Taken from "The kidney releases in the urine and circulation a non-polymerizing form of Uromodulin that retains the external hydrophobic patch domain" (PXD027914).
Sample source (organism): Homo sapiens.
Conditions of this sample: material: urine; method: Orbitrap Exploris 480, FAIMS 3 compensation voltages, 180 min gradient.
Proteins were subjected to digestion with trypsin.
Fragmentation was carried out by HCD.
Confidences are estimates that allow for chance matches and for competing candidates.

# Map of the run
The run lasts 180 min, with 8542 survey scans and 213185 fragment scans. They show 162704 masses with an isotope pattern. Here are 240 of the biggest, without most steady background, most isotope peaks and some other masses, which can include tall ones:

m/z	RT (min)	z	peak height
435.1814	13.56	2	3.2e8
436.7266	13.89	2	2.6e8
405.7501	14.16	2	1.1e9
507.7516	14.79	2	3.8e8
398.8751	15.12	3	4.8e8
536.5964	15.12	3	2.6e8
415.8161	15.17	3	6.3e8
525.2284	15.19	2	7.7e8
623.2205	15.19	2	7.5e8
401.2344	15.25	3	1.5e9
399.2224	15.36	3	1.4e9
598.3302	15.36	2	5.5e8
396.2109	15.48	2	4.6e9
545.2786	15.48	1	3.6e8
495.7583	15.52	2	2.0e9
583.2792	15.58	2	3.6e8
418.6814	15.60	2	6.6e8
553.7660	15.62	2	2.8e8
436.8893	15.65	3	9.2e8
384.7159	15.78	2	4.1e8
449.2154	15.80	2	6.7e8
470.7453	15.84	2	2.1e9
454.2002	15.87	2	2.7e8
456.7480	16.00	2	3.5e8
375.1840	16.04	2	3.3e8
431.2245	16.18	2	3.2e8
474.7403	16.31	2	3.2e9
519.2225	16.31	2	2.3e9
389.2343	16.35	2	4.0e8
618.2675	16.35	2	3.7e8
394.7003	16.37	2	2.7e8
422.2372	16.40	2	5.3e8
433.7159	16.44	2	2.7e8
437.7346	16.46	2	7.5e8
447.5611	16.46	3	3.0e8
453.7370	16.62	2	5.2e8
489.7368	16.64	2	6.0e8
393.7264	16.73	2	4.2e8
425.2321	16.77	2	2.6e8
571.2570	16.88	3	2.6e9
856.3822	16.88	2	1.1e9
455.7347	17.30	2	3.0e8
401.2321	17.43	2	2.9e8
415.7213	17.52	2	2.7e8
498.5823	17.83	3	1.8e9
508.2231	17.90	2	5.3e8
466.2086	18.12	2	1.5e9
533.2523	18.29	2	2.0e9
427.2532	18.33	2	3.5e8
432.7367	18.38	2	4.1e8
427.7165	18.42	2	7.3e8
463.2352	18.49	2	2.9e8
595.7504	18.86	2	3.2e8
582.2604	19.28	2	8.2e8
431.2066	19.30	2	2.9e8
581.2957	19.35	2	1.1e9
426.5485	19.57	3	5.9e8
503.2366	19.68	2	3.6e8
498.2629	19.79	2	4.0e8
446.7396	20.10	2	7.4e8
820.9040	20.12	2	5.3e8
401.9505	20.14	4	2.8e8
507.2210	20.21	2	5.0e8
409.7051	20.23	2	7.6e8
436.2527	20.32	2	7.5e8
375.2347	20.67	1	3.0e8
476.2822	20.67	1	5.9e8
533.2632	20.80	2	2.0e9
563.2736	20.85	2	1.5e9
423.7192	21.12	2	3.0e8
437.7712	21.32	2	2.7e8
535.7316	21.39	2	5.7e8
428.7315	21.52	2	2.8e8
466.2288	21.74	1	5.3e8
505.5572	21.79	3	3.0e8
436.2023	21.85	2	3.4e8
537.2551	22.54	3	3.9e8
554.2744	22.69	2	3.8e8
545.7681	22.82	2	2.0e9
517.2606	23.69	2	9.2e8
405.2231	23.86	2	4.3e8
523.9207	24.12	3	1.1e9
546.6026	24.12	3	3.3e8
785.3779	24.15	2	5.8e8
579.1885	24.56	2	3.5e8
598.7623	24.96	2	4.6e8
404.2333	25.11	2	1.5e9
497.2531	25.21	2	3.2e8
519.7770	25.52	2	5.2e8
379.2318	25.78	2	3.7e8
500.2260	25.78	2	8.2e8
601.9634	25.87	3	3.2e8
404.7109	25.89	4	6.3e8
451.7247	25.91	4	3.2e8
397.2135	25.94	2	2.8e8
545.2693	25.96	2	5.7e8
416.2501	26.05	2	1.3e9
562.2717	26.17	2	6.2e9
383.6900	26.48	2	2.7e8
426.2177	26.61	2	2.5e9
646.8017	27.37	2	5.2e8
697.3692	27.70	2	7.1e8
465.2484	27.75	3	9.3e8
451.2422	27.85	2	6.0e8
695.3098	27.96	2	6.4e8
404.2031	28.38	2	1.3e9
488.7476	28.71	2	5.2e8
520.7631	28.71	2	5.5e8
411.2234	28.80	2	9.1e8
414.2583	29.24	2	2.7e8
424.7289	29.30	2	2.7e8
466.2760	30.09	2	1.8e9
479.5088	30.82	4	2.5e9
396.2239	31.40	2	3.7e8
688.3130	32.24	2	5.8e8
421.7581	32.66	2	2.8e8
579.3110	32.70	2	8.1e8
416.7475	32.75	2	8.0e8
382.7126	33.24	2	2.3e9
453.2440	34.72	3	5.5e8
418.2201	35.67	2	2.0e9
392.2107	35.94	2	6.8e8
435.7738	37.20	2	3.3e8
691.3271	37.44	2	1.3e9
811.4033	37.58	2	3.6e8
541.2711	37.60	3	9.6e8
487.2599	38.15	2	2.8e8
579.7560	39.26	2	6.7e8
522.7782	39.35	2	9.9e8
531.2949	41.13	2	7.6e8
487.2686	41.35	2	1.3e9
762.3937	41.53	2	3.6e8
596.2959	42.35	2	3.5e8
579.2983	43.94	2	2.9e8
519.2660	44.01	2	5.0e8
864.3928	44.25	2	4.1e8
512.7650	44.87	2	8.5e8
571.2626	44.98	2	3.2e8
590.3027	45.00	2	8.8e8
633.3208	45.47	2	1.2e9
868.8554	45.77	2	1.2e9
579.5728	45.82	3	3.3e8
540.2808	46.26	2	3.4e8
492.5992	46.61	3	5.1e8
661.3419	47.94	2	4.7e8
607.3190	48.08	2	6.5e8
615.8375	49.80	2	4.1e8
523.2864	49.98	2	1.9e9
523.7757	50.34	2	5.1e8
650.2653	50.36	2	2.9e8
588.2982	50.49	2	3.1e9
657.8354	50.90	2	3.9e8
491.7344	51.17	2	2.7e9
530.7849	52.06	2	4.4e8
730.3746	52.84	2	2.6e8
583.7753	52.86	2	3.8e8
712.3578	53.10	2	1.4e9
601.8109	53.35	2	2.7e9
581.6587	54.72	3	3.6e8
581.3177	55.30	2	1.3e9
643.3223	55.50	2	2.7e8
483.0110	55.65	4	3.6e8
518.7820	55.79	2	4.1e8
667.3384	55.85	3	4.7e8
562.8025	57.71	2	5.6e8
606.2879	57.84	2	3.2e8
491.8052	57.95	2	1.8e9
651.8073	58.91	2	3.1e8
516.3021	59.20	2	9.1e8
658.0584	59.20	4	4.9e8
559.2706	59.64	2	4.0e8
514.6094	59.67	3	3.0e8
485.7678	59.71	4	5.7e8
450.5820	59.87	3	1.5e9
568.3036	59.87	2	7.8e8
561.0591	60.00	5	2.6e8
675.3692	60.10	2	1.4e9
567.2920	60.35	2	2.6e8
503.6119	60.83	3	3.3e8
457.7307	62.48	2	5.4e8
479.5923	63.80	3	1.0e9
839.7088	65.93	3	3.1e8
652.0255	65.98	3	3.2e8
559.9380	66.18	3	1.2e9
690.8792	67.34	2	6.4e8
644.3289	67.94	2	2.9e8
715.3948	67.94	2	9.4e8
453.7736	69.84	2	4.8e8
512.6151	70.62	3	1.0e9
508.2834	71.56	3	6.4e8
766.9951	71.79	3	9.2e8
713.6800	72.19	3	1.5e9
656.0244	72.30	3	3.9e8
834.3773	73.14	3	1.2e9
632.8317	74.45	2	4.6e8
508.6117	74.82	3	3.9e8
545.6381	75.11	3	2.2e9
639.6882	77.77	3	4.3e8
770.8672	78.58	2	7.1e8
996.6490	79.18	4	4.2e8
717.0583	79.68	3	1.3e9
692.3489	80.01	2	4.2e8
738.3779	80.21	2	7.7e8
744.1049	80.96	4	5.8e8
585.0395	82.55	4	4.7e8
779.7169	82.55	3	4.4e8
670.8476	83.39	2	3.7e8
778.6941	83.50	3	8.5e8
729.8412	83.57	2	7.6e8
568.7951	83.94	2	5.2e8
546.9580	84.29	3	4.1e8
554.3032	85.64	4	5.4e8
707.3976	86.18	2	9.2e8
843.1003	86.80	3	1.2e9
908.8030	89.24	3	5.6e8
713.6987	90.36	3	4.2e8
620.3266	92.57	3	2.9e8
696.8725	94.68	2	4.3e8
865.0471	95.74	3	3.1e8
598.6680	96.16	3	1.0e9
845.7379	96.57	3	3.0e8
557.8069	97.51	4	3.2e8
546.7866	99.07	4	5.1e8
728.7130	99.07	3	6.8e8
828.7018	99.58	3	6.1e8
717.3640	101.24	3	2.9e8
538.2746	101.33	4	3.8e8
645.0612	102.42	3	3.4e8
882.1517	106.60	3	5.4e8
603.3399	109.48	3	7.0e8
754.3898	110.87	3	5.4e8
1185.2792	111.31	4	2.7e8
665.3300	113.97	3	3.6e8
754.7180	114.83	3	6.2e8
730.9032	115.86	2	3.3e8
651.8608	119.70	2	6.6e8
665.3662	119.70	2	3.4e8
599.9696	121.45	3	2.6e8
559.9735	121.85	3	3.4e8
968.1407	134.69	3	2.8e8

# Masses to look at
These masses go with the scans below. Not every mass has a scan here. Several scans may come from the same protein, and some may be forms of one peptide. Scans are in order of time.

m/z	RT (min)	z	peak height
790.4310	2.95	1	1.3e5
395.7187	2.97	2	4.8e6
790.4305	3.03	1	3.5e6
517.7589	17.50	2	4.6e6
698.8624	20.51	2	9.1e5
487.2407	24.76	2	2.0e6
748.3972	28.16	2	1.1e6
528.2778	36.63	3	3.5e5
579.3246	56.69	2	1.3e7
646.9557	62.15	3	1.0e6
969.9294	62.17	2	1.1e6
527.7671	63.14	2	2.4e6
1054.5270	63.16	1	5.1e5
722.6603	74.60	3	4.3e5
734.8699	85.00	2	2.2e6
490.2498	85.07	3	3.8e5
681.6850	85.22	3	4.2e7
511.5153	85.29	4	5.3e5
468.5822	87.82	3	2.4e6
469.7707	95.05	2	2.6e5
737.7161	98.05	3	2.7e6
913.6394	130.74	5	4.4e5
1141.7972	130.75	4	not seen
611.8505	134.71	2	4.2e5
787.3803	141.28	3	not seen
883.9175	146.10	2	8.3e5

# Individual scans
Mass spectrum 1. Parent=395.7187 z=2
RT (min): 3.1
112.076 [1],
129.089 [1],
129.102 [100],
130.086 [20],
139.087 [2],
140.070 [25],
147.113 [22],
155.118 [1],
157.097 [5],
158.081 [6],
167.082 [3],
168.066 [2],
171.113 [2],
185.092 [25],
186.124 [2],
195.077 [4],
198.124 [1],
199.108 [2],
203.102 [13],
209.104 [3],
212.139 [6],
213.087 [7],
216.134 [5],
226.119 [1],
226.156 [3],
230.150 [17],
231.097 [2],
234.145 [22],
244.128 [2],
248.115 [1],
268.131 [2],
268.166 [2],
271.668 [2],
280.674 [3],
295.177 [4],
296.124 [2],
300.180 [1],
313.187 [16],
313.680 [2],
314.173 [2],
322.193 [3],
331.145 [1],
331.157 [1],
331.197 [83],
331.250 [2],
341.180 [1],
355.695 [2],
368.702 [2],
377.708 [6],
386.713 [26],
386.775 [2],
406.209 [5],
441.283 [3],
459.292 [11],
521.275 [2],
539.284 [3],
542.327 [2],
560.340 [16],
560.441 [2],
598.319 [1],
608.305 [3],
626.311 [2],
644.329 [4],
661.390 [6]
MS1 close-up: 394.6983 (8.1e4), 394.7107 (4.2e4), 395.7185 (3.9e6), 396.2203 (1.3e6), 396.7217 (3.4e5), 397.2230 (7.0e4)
Suggested sequence: ETTKPSK
Match confidence: 99%
Source protein: Immunoglobulin lambda-1 light chain (P0DOX8) (or a close relative)
Interpreted peaks: 147.113 y_1, 234.145 y_2, 331.197 y_3, 459.292 y_4, 230.150 y_4^2, 560.340 y_5, 280.674 y_5^2, 661.390 y_6, 231.097 b_2, 644.329 b_6, 129.102 y_1-H2O, 130.086 y_1-NH3, 216.134 y_2-H2O, 313.187 y_3-H2O, 314.173 y_3-NH3, 441.283 y_4-H2O, 542.327 y_5-H2O, 271.668 y_5-H2O^2, 322.193 y_6-H2O^2, 213.087 b_2-H2O, 539.284 b_5-H2O, 626.311 b_6-H2O, 203.102 a_2, 386.713 p-H2O^2, 157.097 int. PS-CO, 167.082 int. PS-H2O, 185.092 int. PS, 226.156 int. KP

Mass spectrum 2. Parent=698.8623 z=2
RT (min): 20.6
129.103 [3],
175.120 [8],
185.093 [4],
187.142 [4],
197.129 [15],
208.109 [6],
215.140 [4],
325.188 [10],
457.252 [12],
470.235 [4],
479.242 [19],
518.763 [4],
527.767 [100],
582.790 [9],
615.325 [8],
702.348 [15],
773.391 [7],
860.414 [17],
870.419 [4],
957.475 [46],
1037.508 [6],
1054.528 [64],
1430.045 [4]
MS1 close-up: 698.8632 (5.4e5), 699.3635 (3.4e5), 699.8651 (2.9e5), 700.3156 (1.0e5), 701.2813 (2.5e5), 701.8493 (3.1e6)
Suggested sequence: LTQPPSASGTPGQR
Match confidence: 99%
Source protein: Immunoglobulin lambda variable 1-44 (IGLV1-44, P01699) (or a close relative)
Interpreted peaks: 175.120 y_1, 457.252 y_4, 615.325 y_6, 702.348 y_7, 773.391 y_8, 860.414 y_9, 957.475 y_10, 479.242 y_10^2, 1054.528 y_11, 527.767 y_11^2, 215.140 b_2, 1037.508 b_11, 470.235 y_10-H2O^2, 518.763 y_11-H2O^2, 582.790 y_12-H2O^2, 197.129 b_2-H2O, 325.188 b_3-H2O, 187.142 a_2, 185.093 int. PS

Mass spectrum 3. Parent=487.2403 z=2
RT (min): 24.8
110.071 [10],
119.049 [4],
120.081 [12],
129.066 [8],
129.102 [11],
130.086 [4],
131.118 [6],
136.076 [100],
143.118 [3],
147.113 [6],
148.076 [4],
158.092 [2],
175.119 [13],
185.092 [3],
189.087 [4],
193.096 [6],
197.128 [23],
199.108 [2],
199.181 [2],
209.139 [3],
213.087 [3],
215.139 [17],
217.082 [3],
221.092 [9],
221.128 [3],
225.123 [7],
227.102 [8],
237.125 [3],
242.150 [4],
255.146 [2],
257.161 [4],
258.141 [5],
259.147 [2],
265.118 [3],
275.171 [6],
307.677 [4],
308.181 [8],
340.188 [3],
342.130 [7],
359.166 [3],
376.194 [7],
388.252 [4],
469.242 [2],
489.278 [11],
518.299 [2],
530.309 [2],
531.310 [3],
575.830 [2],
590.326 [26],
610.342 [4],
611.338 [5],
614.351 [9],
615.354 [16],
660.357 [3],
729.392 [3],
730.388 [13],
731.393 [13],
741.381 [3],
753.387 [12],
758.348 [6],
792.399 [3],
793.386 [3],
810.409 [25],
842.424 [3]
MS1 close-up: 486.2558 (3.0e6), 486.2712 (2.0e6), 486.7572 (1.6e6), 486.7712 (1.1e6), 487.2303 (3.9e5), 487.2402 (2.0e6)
Suggested sequence: YGYTINSR
Match confidence: 99%
Source protein: Multiple inositol polyphosphate phosphatase 1 (MINPP1, Q9UNW1)
Interpreted peaks: 175.119 y_1, 376.194 y_3, 489.278 y_4, 590.326 y_5, 753.387 y_6, 810.409 y_7, 221.092 b_2, 158.092 y_1-NH3, 359.166 y_3-NH3, 792.399 y_7-H2O, 793.386 y_7-NH3, 193.096 a_2, 197.128 int. TI-H2O, 215.139 int. TI, 237.125 int. YT-CO, 265.118 int. YT, 136.076 imm(Y)

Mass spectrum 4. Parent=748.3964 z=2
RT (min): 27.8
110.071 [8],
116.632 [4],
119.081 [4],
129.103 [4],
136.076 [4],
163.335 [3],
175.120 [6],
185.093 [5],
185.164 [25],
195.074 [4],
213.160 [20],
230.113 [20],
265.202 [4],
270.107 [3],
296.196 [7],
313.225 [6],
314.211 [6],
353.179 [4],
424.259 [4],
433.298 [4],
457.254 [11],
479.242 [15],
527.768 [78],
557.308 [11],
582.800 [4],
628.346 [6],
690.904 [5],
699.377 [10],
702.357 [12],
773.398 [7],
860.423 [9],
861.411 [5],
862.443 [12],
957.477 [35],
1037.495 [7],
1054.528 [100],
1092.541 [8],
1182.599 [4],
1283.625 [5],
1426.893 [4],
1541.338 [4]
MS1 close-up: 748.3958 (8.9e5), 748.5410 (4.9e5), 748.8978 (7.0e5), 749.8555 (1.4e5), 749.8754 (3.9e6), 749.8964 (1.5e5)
Compared with scan 2, this peptide measures about 99.07 Da heavier. Shared peaks include scan 2's y_4, y_7, y_8, y_9, y_10, y_10^2, y_11 and y_11^2. Shifted by that mass: that scan's b_2 to 314.211 (b_3 here).
Suggested sequence: VLTQPPSASGTPGQR
Match confidence: 99%
Source protein: Immunoglobulin lambda variable 1-44 (IGLV1-44, P01699) (or a close relative)
Interpreted peaks: 175.120 y_1, 457.254 y_4, 702.357 y_7, 773.398 y_8, 860.423 y_9, 957.477 y_10, 479.242 y_10^2, 1054.528 y_11, 527.768 y_11^2, 1182.599 y_12, 1283.625 y_13, 213.160 b_2, 314.211 b_3, 1037.495 y_11-NH3, 582.800 y_12-H2O^2, 296.196 b_3-H2O, 424.259 b_4-H2O, 185.164 a_2, 185.093 int. PS, 230.113 int. TQ

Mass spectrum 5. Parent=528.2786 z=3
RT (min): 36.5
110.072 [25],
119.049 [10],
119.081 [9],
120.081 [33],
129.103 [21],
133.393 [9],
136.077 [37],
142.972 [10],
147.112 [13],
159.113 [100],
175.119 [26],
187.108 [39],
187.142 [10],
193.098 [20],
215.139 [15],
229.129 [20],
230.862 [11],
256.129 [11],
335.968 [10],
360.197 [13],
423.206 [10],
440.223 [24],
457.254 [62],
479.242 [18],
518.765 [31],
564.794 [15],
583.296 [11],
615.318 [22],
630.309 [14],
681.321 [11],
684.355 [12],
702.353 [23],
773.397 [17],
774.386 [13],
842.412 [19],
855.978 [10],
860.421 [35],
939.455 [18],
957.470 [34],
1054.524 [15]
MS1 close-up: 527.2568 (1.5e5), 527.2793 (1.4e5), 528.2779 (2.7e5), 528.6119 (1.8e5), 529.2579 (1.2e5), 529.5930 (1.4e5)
Against scan 4, the neutral mass is about 87.04 Da heavier. Shared peaks include scan 4's y_1, y_4, y_7, y_8, y_9, y_10, y_10^2 and y_11.
Suggested sequence: SVLTQPPSASGTPGQR
Match confidence: 99%
Source protein: Immunoglobulin lambda variable 1-44 (IGLV1-44, P01699) (or a close relative)
Interpreted peaks: 175.119 y_1, 360.197 y_3, 457.254 y_4, 229.129 y_4^2, 615.318 y_6, 702.353 y_7, 773.397 y_8, 860.421 y_9, 957.470 y_10, 479.242 y_10^2, 1054.524 y_11, 187.108 b_2, 440.223 y_4-NH3, 684.355 y_7-H2O, 842.412 y_9-H2O, 939.455 y_10-H2O, 518.765 y_11-H2O^2, 159.113 a_2, 187.142 int. LT-CO, 215.139 int. LT, 256.129 int. PSA

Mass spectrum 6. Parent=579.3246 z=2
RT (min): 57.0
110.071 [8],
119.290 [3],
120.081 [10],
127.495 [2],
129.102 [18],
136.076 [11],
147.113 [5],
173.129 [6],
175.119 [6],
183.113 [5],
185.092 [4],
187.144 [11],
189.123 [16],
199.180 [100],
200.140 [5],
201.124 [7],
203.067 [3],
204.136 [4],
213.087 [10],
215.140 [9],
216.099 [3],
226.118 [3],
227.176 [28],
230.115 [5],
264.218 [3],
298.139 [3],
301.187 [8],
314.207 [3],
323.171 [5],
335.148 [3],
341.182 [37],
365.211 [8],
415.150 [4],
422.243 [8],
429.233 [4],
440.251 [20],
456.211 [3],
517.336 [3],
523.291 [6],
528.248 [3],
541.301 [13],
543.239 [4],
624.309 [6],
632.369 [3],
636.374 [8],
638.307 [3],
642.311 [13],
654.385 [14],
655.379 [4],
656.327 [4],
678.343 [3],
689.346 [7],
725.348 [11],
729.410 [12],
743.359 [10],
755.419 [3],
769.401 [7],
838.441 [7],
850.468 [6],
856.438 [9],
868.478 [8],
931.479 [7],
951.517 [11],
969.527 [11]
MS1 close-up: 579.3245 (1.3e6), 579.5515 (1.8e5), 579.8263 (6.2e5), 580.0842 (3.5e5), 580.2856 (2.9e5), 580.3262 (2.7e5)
Suggested sequence: LLSDPDKIEK
Match confidence: 99%
Source protein: tRNA-dihydrouridine(20) synthase [NAD(P)+]-like (DUS2, Q9NX74)
Interpreted peaks: 147.113 y_1, 517.336 y_4, 632.369 y_5, 729.410 y_6, 365.211 y_6^2, 931.479 y_8, 227.176 b_2, 314.207 b_3, 429.233 b_4, 769.401 b_7, 129.102 y_1-H2O, 199.180 a_2, 341.182 int. PDK, 456.211 int. DPDK

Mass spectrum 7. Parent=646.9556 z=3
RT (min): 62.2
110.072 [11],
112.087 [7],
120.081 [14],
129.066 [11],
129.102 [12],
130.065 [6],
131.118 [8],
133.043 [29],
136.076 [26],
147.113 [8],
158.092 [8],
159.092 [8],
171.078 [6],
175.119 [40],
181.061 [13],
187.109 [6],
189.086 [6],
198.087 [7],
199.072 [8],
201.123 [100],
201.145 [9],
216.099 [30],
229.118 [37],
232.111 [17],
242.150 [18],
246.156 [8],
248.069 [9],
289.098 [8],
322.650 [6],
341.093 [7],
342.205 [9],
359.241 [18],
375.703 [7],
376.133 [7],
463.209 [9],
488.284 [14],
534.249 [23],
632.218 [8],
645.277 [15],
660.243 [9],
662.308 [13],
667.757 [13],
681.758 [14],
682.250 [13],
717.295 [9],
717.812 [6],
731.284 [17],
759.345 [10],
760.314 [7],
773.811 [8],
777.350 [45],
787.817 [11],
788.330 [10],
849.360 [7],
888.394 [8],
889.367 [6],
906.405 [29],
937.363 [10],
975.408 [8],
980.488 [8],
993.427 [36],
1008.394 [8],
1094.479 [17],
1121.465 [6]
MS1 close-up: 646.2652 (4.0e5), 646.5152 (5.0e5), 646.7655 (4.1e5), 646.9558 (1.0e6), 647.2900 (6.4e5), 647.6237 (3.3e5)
Suggested sequence: DILQSC(cam)QTSEEC(cam)ELAR
Match confidence: 99%
Source protein: Multiple inositol polyphosphate phosphatase 1 (MINPP1, Q9UNW1)
Interpreted peaks: 175.119 y_1, 246.156 y_2, 359.241 y_3, 488.284 y_4, 777.350 y_6, 906.405 y_7, 993.427 y_8, 1094.479 y_9, 229.118 b_2, 342.205 b_3, 158.092 y_1-NH3, 759.345 y_6-H2O, 888.394 y_7-H2O, 889.367 y_7-NH3, 975.408 y_8-H2O, 201.123 a_2, 171.078 int. TS-H2O, 189.086 int. TS, 198.087 int. QS-H2O, 216.099 int. QS, 242.150 int. LQ, 248.069 int. SC(cam), 289.098 int. C(cam)Q, 112.087 imm(R-NH3), 133.043 imm(C(cam))

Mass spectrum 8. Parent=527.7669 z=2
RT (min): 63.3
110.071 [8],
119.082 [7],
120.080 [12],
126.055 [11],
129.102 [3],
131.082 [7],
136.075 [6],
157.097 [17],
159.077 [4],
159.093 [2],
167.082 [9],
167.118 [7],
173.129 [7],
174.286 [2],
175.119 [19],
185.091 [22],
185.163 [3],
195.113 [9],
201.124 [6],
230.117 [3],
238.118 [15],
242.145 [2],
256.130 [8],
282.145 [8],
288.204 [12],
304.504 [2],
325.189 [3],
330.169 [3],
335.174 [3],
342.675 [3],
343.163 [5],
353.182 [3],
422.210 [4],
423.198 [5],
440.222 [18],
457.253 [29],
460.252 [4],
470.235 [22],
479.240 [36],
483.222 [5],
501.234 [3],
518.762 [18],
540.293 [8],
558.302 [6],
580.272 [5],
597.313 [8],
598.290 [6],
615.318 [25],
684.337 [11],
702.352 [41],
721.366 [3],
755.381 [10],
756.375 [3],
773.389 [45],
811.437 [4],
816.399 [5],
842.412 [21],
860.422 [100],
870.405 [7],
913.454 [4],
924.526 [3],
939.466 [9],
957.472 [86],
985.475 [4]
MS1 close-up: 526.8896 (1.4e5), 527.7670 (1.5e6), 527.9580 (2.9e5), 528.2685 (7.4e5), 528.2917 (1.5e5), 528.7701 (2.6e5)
Relative to scan 2, this peptide measures about 342.19 Da lighter. The peaks in common include scan 2's y_1, y_4, y_6, y_7, y_8, y_9, y_10 and y_10^2.
Suggested sequence: PPSASGTPGQR
Match confidence: 99%
Source protein: Immunoglobulin lambda variable 1-44 (IGLV1-44, P01699) (or a close relative)
Interpreted peaks: 175.119 y_1, 457.253 y_4, 558.302 y_5, 615.318 y_6, 702.352 y_7, 773.389 y_8, 860.422 y_9, 957.472 y_10, 479.240 y_10^2, 195.113 b_2, 282.145 b_3, 353.182 b_4, 598.290 b_7, 540.293 y_5-H2O, 597.313 y_6-H2O, 684.337 y_7-H2O, 342.675 y_7-H2O^2, 343.163 y_7-NH3^2, 755.381 y_8-H2O, 756.375 y_8-NH3, 842.412 y_9-H2O, 939.466 y_10-H2O, 470.235 y_10-H2O^2, 335.174 b_4-H2O, 422.210 b_5-H2O, 580.272 b_7-H2O, 167.118 a_2, 325.189 a_4, 518.762 p-H2O^2, 131.082 int. SA-CO, 157.097 int. PS-CO, 159.077 int. SA, 167.082 int. PS-H2O, 185.091 int. PS, 238.118 int. PSA-H2O, 256.130 int. PSA, 501.234 int. PSASGT

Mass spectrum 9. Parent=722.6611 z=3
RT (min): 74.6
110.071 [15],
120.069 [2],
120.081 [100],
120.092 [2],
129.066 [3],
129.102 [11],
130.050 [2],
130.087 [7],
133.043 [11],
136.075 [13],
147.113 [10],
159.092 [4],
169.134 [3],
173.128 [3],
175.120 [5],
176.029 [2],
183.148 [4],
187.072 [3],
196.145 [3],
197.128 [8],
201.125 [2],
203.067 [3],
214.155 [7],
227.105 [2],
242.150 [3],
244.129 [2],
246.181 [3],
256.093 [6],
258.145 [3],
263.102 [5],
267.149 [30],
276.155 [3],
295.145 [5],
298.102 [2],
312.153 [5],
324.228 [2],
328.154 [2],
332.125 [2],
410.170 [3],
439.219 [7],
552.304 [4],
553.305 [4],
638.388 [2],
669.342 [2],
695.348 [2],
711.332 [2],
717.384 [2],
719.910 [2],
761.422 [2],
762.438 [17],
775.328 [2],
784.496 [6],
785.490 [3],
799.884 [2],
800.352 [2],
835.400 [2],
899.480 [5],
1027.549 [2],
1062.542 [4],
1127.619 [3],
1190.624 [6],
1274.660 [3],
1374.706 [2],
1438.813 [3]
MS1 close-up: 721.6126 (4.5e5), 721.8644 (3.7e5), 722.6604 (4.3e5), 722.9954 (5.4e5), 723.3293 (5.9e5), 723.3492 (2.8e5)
Suggested sequence: FFDSAC(cam)TM(ox)GAYHPLLYEK
Match confidence: 99%
Source protein: Beta-galactoside alpha-2,6-sialyltransferase 1 (ST6GAL1, P15907)
Interpreted peaks: 147.113 y_1, 276.155 y_2, 439.219 y_3, 552.304 y_4, 762.438 y_6, 1190.624 y_10, 669.342 y_11^2, 799.884 y_13^2, 835.400 y_14^2, 295.145 b_2, 410.170 b_3, 129.102 y_1-H2O, 130.087 y_1-NH3, 258.145 y_2-H2O, 1374.706 y_12-CH4SO, 711.332 y_12-NH3^2, 267.149 a_2, 129.066 int. GA, 203.067 int. DS, 263.102 int. FD, 324.228 int. PLL, 110.071 imm(H), 120.081 imm(F), 133.043 imm(C(cam)), 136.075 imm(Y)

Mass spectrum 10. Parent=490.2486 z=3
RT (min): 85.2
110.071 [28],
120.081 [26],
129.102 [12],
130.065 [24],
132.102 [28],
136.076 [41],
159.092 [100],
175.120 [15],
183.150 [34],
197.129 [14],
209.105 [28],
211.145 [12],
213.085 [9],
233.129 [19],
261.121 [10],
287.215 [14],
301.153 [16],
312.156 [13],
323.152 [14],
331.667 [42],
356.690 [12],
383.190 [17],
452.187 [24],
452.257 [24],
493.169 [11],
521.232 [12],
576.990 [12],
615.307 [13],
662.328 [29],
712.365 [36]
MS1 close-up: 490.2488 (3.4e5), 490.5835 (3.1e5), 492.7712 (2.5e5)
Suggested sequence: DPVASSLSPYFGTK
Match confidence: 90%
Source protein: Multiple inositol polyphosphate phosphatase 1 (MINPP1, Q9UNW1)
Interpreted peaks: 452.257 y_4, 615.307 y_5, 712.365 y_6, 356.690 y_6^2, 213.085 b_2, 312.156 b_3, 383.190 b_4, 129.102 y_1-H2O, 120.081 imm(F), 136.076 imm(Y)

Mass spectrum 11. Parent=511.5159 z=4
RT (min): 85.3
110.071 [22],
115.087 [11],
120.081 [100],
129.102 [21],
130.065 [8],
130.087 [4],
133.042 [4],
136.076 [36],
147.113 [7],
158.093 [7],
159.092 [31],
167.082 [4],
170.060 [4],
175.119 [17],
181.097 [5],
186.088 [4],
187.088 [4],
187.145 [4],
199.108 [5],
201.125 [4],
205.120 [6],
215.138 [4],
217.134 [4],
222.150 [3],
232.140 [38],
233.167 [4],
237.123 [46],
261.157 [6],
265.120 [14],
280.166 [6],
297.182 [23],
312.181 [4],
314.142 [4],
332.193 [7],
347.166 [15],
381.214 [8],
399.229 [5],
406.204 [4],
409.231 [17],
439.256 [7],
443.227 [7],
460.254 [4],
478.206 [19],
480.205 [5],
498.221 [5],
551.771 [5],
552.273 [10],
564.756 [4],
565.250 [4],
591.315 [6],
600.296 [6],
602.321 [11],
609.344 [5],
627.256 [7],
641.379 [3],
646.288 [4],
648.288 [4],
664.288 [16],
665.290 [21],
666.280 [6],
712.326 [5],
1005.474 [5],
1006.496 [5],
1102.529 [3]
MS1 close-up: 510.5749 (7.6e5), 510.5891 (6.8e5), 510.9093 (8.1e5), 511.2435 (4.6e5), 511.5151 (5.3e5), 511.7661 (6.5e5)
Suggested sequence: ANPTVTLFPPSSEELQANK
Match confidence: 90%
Source protein: Immunoglobulin lambda-1 light chain (P0DOX8) (or a close relative)
Interpreted peaks: 147.113 y_1, 261.157 y_2, 332.193 y_3, 460.254 y_4, 1005.474 y_9, 1102.529 y_10, 551.771 y_10^2, 600.296 y_11^2, 186.088 b_2, 129.102 y_1-H2O, 130.087 y_1-NH3, 443.227 y_4-NH3, 158.093 a_2, 498.221 int. PPSSE, 120.081 imm(F)

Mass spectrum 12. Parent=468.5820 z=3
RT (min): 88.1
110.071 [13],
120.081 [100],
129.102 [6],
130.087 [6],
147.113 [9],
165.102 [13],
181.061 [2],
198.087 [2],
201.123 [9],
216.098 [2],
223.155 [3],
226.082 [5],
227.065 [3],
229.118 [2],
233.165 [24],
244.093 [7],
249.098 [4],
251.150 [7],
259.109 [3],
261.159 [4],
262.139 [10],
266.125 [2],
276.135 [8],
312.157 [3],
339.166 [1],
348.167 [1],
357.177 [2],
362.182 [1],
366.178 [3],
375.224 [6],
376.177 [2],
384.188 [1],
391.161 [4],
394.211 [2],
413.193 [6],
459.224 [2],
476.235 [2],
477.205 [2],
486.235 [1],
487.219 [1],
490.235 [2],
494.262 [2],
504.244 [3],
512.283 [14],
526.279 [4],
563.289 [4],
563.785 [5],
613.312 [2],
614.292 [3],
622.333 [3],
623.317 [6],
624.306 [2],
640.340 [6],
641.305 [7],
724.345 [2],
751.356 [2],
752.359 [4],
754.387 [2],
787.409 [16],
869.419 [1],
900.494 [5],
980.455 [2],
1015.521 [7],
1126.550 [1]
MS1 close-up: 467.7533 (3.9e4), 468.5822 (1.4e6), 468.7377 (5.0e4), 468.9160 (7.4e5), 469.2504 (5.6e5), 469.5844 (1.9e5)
Suggested sequence: LFQDIFQHLDK
Match confidence: 99%
Source protein: Multiple inositol polyphosphate phosphatase 1 (MINPP1, Q9UNW1)
Interpreted peaks: 147.113 y_1, 262.139 y_2, 375.224 y_3, 512.283 y_4, 640.340 y_5, 787.409 y_6, 394.211 y_6^2, 900.494 y_7, 1015.521 y_8, 261.159 b_2, 504.244 b_4, 129.102 y_1-H2O, 130.087 y_1-NH3, 622.333 y_5-H2O, 623.317 y_5-NH3, 1126.550 y_9-NH3, 563.785 y_9-NH3^2, 486.235 b_4-H2O, 487.219 b_4-NH3, 563.289 b_9-NH3^2, 233.165 a_2, 201.123 int. DI-CO, 216.098 int. QD-CO, 223.155 int. HL-CO, 229.118 int. DI, 244.093 int. QD, 251.150 int. HL, 266.125 int. QH, 276.135 int. FQ, 357.177 int. QDI, 366.178 int. HLD, 391.161 int. FQD, 413.193 int. FQH, 526.279 int. IFQH, 110.071 imm(H), 120.081 imm(F)

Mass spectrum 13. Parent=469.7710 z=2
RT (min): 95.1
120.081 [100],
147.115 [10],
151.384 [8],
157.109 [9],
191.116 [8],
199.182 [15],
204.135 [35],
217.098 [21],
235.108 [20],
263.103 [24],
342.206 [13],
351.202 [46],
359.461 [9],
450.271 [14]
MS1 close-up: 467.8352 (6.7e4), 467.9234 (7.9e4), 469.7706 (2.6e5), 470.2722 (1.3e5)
Suggested sequence: FDIIVFGK
Match confidence: 99%
Source protein: P2X purinoceptor 4 (P2RX4, Q99571)
Interpreted peaks: 147.115 y_1, 204.135 y_2, 351.202 y_3, 450.271 y_4, 263.103 b_2, 235.108 a_2, 120.081 imm(F)

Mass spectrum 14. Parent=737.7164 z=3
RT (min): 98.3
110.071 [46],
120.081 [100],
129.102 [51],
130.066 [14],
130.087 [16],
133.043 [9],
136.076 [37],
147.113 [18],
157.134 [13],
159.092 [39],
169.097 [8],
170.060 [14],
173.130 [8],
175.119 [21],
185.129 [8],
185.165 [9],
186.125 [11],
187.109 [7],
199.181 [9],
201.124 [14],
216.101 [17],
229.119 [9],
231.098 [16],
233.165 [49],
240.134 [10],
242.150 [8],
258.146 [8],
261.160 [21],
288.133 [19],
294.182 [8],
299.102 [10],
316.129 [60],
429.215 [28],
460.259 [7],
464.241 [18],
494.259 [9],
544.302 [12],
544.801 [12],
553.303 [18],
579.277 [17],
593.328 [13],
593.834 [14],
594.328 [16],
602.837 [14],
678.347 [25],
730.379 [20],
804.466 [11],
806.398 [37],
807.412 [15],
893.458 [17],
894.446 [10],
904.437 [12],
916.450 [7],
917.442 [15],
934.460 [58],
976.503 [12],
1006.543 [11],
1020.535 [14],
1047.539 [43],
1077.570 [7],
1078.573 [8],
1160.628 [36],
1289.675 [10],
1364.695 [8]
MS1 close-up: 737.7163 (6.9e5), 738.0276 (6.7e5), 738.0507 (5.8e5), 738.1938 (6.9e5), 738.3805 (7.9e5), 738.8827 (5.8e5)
Suggested sequence: FLTEVEKN(deam)ATALYHVEAFK
Match confidence: 90%
Source protein: Multiple inositol polyphosphate phosphatase 1 (MINPP1, Q9UNW1)
Interpreted peaks: 147.113 y_1, 294.182 y_2, 494.259 y_4, 593.328 y_5, 730.379 y_6, 893.458 y_7, 1006.543 y_8, 1077.570 y_9, 1364.695 y_12, 261.160 b_2, 129.102 y_1-H2O, 130.087 y_1-NH3, 1160.628 y_10-H2O, 916.450 y_16-H2O^2, 233.165 a_2, 110.071 imm(H), 120.081 imm(F), 136.076 imm(Y), 1078.573 y_9 M+1

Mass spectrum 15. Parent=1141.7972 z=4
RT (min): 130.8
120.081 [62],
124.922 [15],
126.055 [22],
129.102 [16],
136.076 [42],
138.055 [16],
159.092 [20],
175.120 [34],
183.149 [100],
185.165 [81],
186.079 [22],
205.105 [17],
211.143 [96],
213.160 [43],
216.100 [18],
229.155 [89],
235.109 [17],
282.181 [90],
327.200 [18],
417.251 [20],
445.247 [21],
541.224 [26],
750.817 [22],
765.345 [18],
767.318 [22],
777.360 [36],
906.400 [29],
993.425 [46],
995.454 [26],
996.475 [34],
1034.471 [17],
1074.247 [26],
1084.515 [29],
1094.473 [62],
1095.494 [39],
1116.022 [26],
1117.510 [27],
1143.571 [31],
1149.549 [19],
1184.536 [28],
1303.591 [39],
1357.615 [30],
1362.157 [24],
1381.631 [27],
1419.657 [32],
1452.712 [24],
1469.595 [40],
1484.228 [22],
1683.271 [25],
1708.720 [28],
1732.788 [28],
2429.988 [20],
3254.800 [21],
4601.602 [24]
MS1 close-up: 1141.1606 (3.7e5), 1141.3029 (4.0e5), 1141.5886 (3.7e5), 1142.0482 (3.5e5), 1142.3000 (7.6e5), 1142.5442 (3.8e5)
Relative to scan 7, the neutral mass is about 2625.31 Da heavier. The peaks in common include that scan's y_1, y_6, y_7, y_8 and y_9.
Suggested sequence: VLPLAYSQETVSFYEDLKNHYKDILQSC(cam)QTSEEC(cam)ELAR
Match confidence: 60%
Source protein: Multiple inositol polyphosphate phosphatase 1 (MINPP1, Q9UNW1), if the peptide is right
Interpreted peaks: 175.120 y_1, 777.360 y_6, 906.400 y_7, 993.425 y_8, 1094.473 y_9, 1469.595 y_12, 1357.615 y_33^3, 213.160 b_2, 1362.157 b_23-H2O^2, 185.165 a_2, 282.181 int. PLA, 445.247 int. PLAY, 120.081 imm(F), 136.076 imm(Y)

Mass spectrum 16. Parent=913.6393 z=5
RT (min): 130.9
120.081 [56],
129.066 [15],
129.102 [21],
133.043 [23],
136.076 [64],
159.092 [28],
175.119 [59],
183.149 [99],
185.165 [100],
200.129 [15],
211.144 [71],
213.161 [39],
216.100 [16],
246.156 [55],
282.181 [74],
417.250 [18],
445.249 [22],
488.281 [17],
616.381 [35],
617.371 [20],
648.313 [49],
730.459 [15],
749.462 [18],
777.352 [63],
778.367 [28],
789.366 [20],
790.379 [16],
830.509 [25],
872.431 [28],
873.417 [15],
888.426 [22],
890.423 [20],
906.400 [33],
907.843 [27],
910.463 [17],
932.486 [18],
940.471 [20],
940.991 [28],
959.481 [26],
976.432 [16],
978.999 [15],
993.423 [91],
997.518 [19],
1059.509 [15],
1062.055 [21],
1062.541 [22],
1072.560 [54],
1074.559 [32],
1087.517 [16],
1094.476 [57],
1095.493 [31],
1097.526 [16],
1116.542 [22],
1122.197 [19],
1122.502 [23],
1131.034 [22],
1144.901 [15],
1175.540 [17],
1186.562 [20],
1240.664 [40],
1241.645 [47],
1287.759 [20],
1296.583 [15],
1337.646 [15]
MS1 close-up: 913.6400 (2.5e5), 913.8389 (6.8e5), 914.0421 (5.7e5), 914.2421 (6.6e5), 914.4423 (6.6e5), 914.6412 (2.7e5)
Compared with scan 7, the neutral mass is about 2625.32 Da heavier. Shared peaks include that scan's y_1, y_2, y_4, y_6, y_7, y_8 and y_9.
Suggested sequence: VLPLAYSQETVSFYEDLKNHYKDILQSC(cam)QTSEEC(cam)ELAR
Match confidence: 60%
Source protein: Multiple inositol polyphosphate phosphatase 1 (MINPP1, Q9UNW1), if the peptide is right
Interpreted peaks: 175.119 y_1, 246.156 y_2, 488.281 y_4, 648.313 y_5, 777.352 y_6, 906.400 y_7, 993.423 y_8, 1094.476 y_9, 213.161 b_2, 1296.583 y_21-NH3^2, 185.165 a_2, 282.181 int. PLA, 120.081 imm(F), 133.043 imm(C(cam)), 136.076 imm(Y)

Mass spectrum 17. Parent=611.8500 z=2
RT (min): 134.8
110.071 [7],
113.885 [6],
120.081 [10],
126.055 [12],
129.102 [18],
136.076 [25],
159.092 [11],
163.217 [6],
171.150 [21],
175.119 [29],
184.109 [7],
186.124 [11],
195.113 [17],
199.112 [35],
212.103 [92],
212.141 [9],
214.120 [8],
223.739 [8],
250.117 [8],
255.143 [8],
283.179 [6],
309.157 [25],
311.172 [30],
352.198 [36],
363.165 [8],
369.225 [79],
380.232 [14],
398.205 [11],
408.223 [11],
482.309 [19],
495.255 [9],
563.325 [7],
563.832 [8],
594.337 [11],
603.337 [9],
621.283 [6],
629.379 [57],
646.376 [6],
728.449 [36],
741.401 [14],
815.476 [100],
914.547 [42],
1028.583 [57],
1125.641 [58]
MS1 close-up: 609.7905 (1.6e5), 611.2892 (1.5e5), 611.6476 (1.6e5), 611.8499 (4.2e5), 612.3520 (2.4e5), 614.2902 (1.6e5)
Suggested sequence: PPNVSVFIPPR
Match confidence: 99%
Interpreted peaks: 175.119 y_1, 369.225 y_3, 482.309 y_4, 629.379 y_5, 728.449 y_6, 815.476 y_7, 914.547 y_8, 1028.583 y_9, 1125.641 y_10, 563.325 y_10^2, 195.113 b_2, 309.157 b_3, 408.223 b_4, 495.255 b_5, 741.401 b_7, 255.143 y_2-NH3, 352.198 y_3-NH3, 380.232 a_4, 603.337 p-NH3^2, 184.109 int. PN-CO, 186.124 int. NV-CO, 212.103 int. PN, 214.120 int. NV, 311.172 int. PNV, 398.205 int. PNVS, 120.081 imm(F), 563.832 y_10^2 M+1

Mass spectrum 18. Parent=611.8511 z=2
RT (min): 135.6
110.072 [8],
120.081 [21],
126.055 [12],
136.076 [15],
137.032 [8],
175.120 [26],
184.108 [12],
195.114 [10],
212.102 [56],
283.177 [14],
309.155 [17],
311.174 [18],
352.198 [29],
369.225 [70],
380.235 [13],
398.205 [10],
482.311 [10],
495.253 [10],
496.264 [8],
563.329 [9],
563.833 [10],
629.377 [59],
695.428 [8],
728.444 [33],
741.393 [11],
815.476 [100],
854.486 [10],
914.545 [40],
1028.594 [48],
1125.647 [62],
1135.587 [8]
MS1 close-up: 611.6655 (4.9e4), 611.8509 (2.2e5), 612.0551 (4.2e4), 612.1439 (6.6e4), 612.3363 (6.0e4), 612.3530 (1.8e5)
The same precursor as scan 17. The peaks in common include scan 17's y_4, y_5, y_6, y_7, y_8, y_9, y_10 and y_10^2.
Suggested sequence: PPNVSVFIPPR
Match confidence: 99%
Interpreted peaks: 175.120 y_1, 369.225 y_3, 482.311 y_4, 629.377 y_5, 728.444 y_6, 815.476 y_7, 914.545 y_8, 1028.594 y_9, 1125.647 y_10, 563.329 y_10^2, 195.114 b_2, 309.155 b_3, 495.253 b_5, 741.393 b_7, 854.486 b_8, 352.198 y_3-NH3, 184.108 int. PN-CO, 212.102 int. PN, 311.174 int. PNV, 398.205 int. PNVS, 120.081 imm(F), 563.833 y_10^2 M+1

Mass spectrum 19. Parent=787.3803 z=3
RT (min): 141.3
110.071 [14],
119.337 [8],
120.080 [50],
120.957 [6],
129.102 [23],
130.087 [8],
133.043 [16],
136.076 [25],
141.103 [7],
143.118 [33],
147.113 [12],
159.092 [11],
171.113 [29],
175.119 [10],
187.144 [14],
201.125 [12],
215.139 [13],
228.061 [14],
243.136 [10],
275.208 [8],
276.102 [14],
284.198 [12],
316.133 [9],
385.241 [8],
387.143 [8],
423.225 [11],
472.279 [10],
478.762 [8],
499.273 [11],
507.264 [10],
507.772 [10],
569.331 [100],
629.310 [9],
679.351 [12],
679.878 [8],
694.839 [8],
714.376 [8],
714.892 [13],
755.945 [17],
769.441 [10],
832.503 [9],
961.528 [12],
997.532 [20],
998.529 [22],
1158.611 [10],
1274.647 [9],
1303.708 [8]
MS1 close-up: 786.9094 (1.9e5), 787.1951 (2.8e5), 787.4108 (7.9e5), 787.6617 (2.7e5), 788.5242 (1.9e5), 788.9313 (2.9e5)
Suggested sequence: none found
Seems to contain ions of: AVLTIDEKGTEAAGAM(ox)FLEAIPMSIPPEVK [z=4] - 147.113 y_1, 171.113 b_2, 284.198 b_3, 472.279 y_4, 569.331 y_5, 769.441 y_7, 997.532 y_9

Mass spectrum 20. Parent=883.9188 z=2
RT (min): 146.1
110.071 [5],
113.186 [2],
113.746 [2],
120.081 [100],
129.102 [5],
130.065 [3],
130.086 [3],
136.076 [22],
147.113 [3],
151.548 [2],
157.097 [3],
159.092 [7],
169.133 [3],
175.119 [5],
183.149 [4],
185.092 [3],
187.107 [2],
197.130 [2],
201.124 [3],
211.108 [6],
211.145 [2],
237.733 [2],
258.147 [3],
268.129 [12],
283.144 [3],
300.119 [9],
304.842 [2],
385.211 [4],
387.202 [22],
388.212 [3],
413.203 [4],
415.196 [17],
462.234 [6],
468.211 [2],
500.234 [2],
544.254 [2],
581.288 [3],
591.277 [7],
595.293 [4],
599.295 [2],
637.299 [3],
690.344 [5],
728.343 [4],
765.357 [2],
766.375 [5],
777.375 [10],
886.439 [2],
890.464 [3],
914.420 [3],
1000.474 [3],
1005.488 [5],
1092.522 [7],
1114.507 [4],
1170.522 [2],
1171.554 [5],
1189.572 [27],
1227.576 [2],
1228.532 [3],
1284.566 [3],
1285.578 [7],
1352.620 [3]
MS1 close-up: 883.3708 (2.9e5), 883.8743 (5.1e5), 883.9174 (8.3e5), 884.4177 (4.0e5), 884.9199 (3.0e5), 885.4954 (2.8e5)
Suggested sequence: unknown

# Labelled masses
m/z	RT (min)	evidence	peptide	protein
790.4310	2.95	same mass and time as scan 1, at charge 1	ETTKPSK	Immunoglobulin lambda-1 light chain (P0DOX8) (or a close relative)
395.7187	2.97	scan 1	ETTKPSK	Immunoglobulin lambda-1 light chain (P0DOX8) (or a close relative)
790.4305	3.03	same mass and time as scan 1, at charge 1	ETTKPSK	Immunoglobulin lambda-1 light chain (P0DOX8) (or a close relative)
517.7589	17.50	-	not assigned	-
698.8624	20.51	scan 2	LTQPPSASGTPGQR	IGLV1-44 (or a close relative)
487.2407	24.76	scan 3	YGYTINSR	MINPP1
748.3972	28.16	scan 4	VLTQPPSASGTPGQR	IGLV1-44 (or a close relative)
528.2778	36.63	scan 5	SVLTQPPSASGTPGQR	IGLV1-44 (or a close relative)
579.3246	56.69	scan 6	LLSDPDKIEK	DUS2
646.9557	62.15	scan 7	DILQSC(cam)QTSEEC(cam)ELAR	MINPP1
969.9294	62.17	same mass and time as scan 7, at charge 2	DILQSC(cam)QTSEEC(cam)ELAR	MINPP1
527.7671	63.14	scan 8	PPSASGTPGQR	IGLV1-44 (or a close relative)
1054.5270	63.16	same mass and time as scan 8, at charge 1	PPSASGTPGQR	IGLV1-44 (or a close relative)
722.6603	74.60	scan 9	FFDSAC(cam)TM(ox)GAYHPLLYEK	ST6GAL1
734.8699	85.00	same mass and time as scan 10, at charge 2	DPVASSLSPYFGTK	MINPP1
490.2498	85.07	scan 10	DPVASSLSPYFGTK	MINPP1
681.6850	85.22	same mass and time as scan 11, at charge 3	ANPTVTLFPPSSEELQANK	Immunoglobulin lambda-1 light chain (P0DOX8) (or a close relative)
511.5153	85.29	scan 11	ANPTVTLFPPSSEELQANK	Immunoglobulin lambda-1 light chain (P0DOX8) (or a close relative)
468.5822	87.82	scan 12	LFQDIFQHLDK	MINPP1
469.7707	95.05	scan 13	FDIIVFGK	P2RX4
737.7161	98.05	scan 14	FLTEVEKN(deam)ATALYHVEAFK	MINPP1
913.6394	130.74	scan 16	VLPLAYSQETVSFYEDLKNHYKDILQSC(cam)QTSEEC(cam)ELAR (uncertain)	MINPP1, if the peptide is right
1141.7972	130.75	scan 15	VLPLAYSQETVSFYEDLKNHYKDILQSC(cam)QTSEEC(cam)ELAR (uncertain)	MINPP1, if the peptide is right
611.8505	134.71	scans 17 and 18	PPNVSVFIPPR	-
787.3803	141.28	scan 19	not assigned	-
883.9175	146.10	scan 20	not assigned	-

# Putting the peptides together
- Scans 1 and 11: 2 peptides of Immunoglobulin lambda-1 light chain (P0DOX8). These scans cover residues 115-133 and 164-170 of its 216 residues. Each could also come from a close relative.
- Scans 2, 4, 5 and 8: 4 peptides of Immunoglobulin lambda variable 1-44 (IGLV1-44, P01699). These scans cover residues 21-36 of its 117 residues. Each could also come from a close relative.
- Scans 3, 7, 10, 12 and 14: 5 peptides of Multiple inositol polyphosphate phosphatase 1 (MINPP1, Q9UNW1). These scans cover residues 37-50, 235-253, 327-334, 339-349 and 464-479 of its 487 residues. Scans 15 and 16 may belong here too.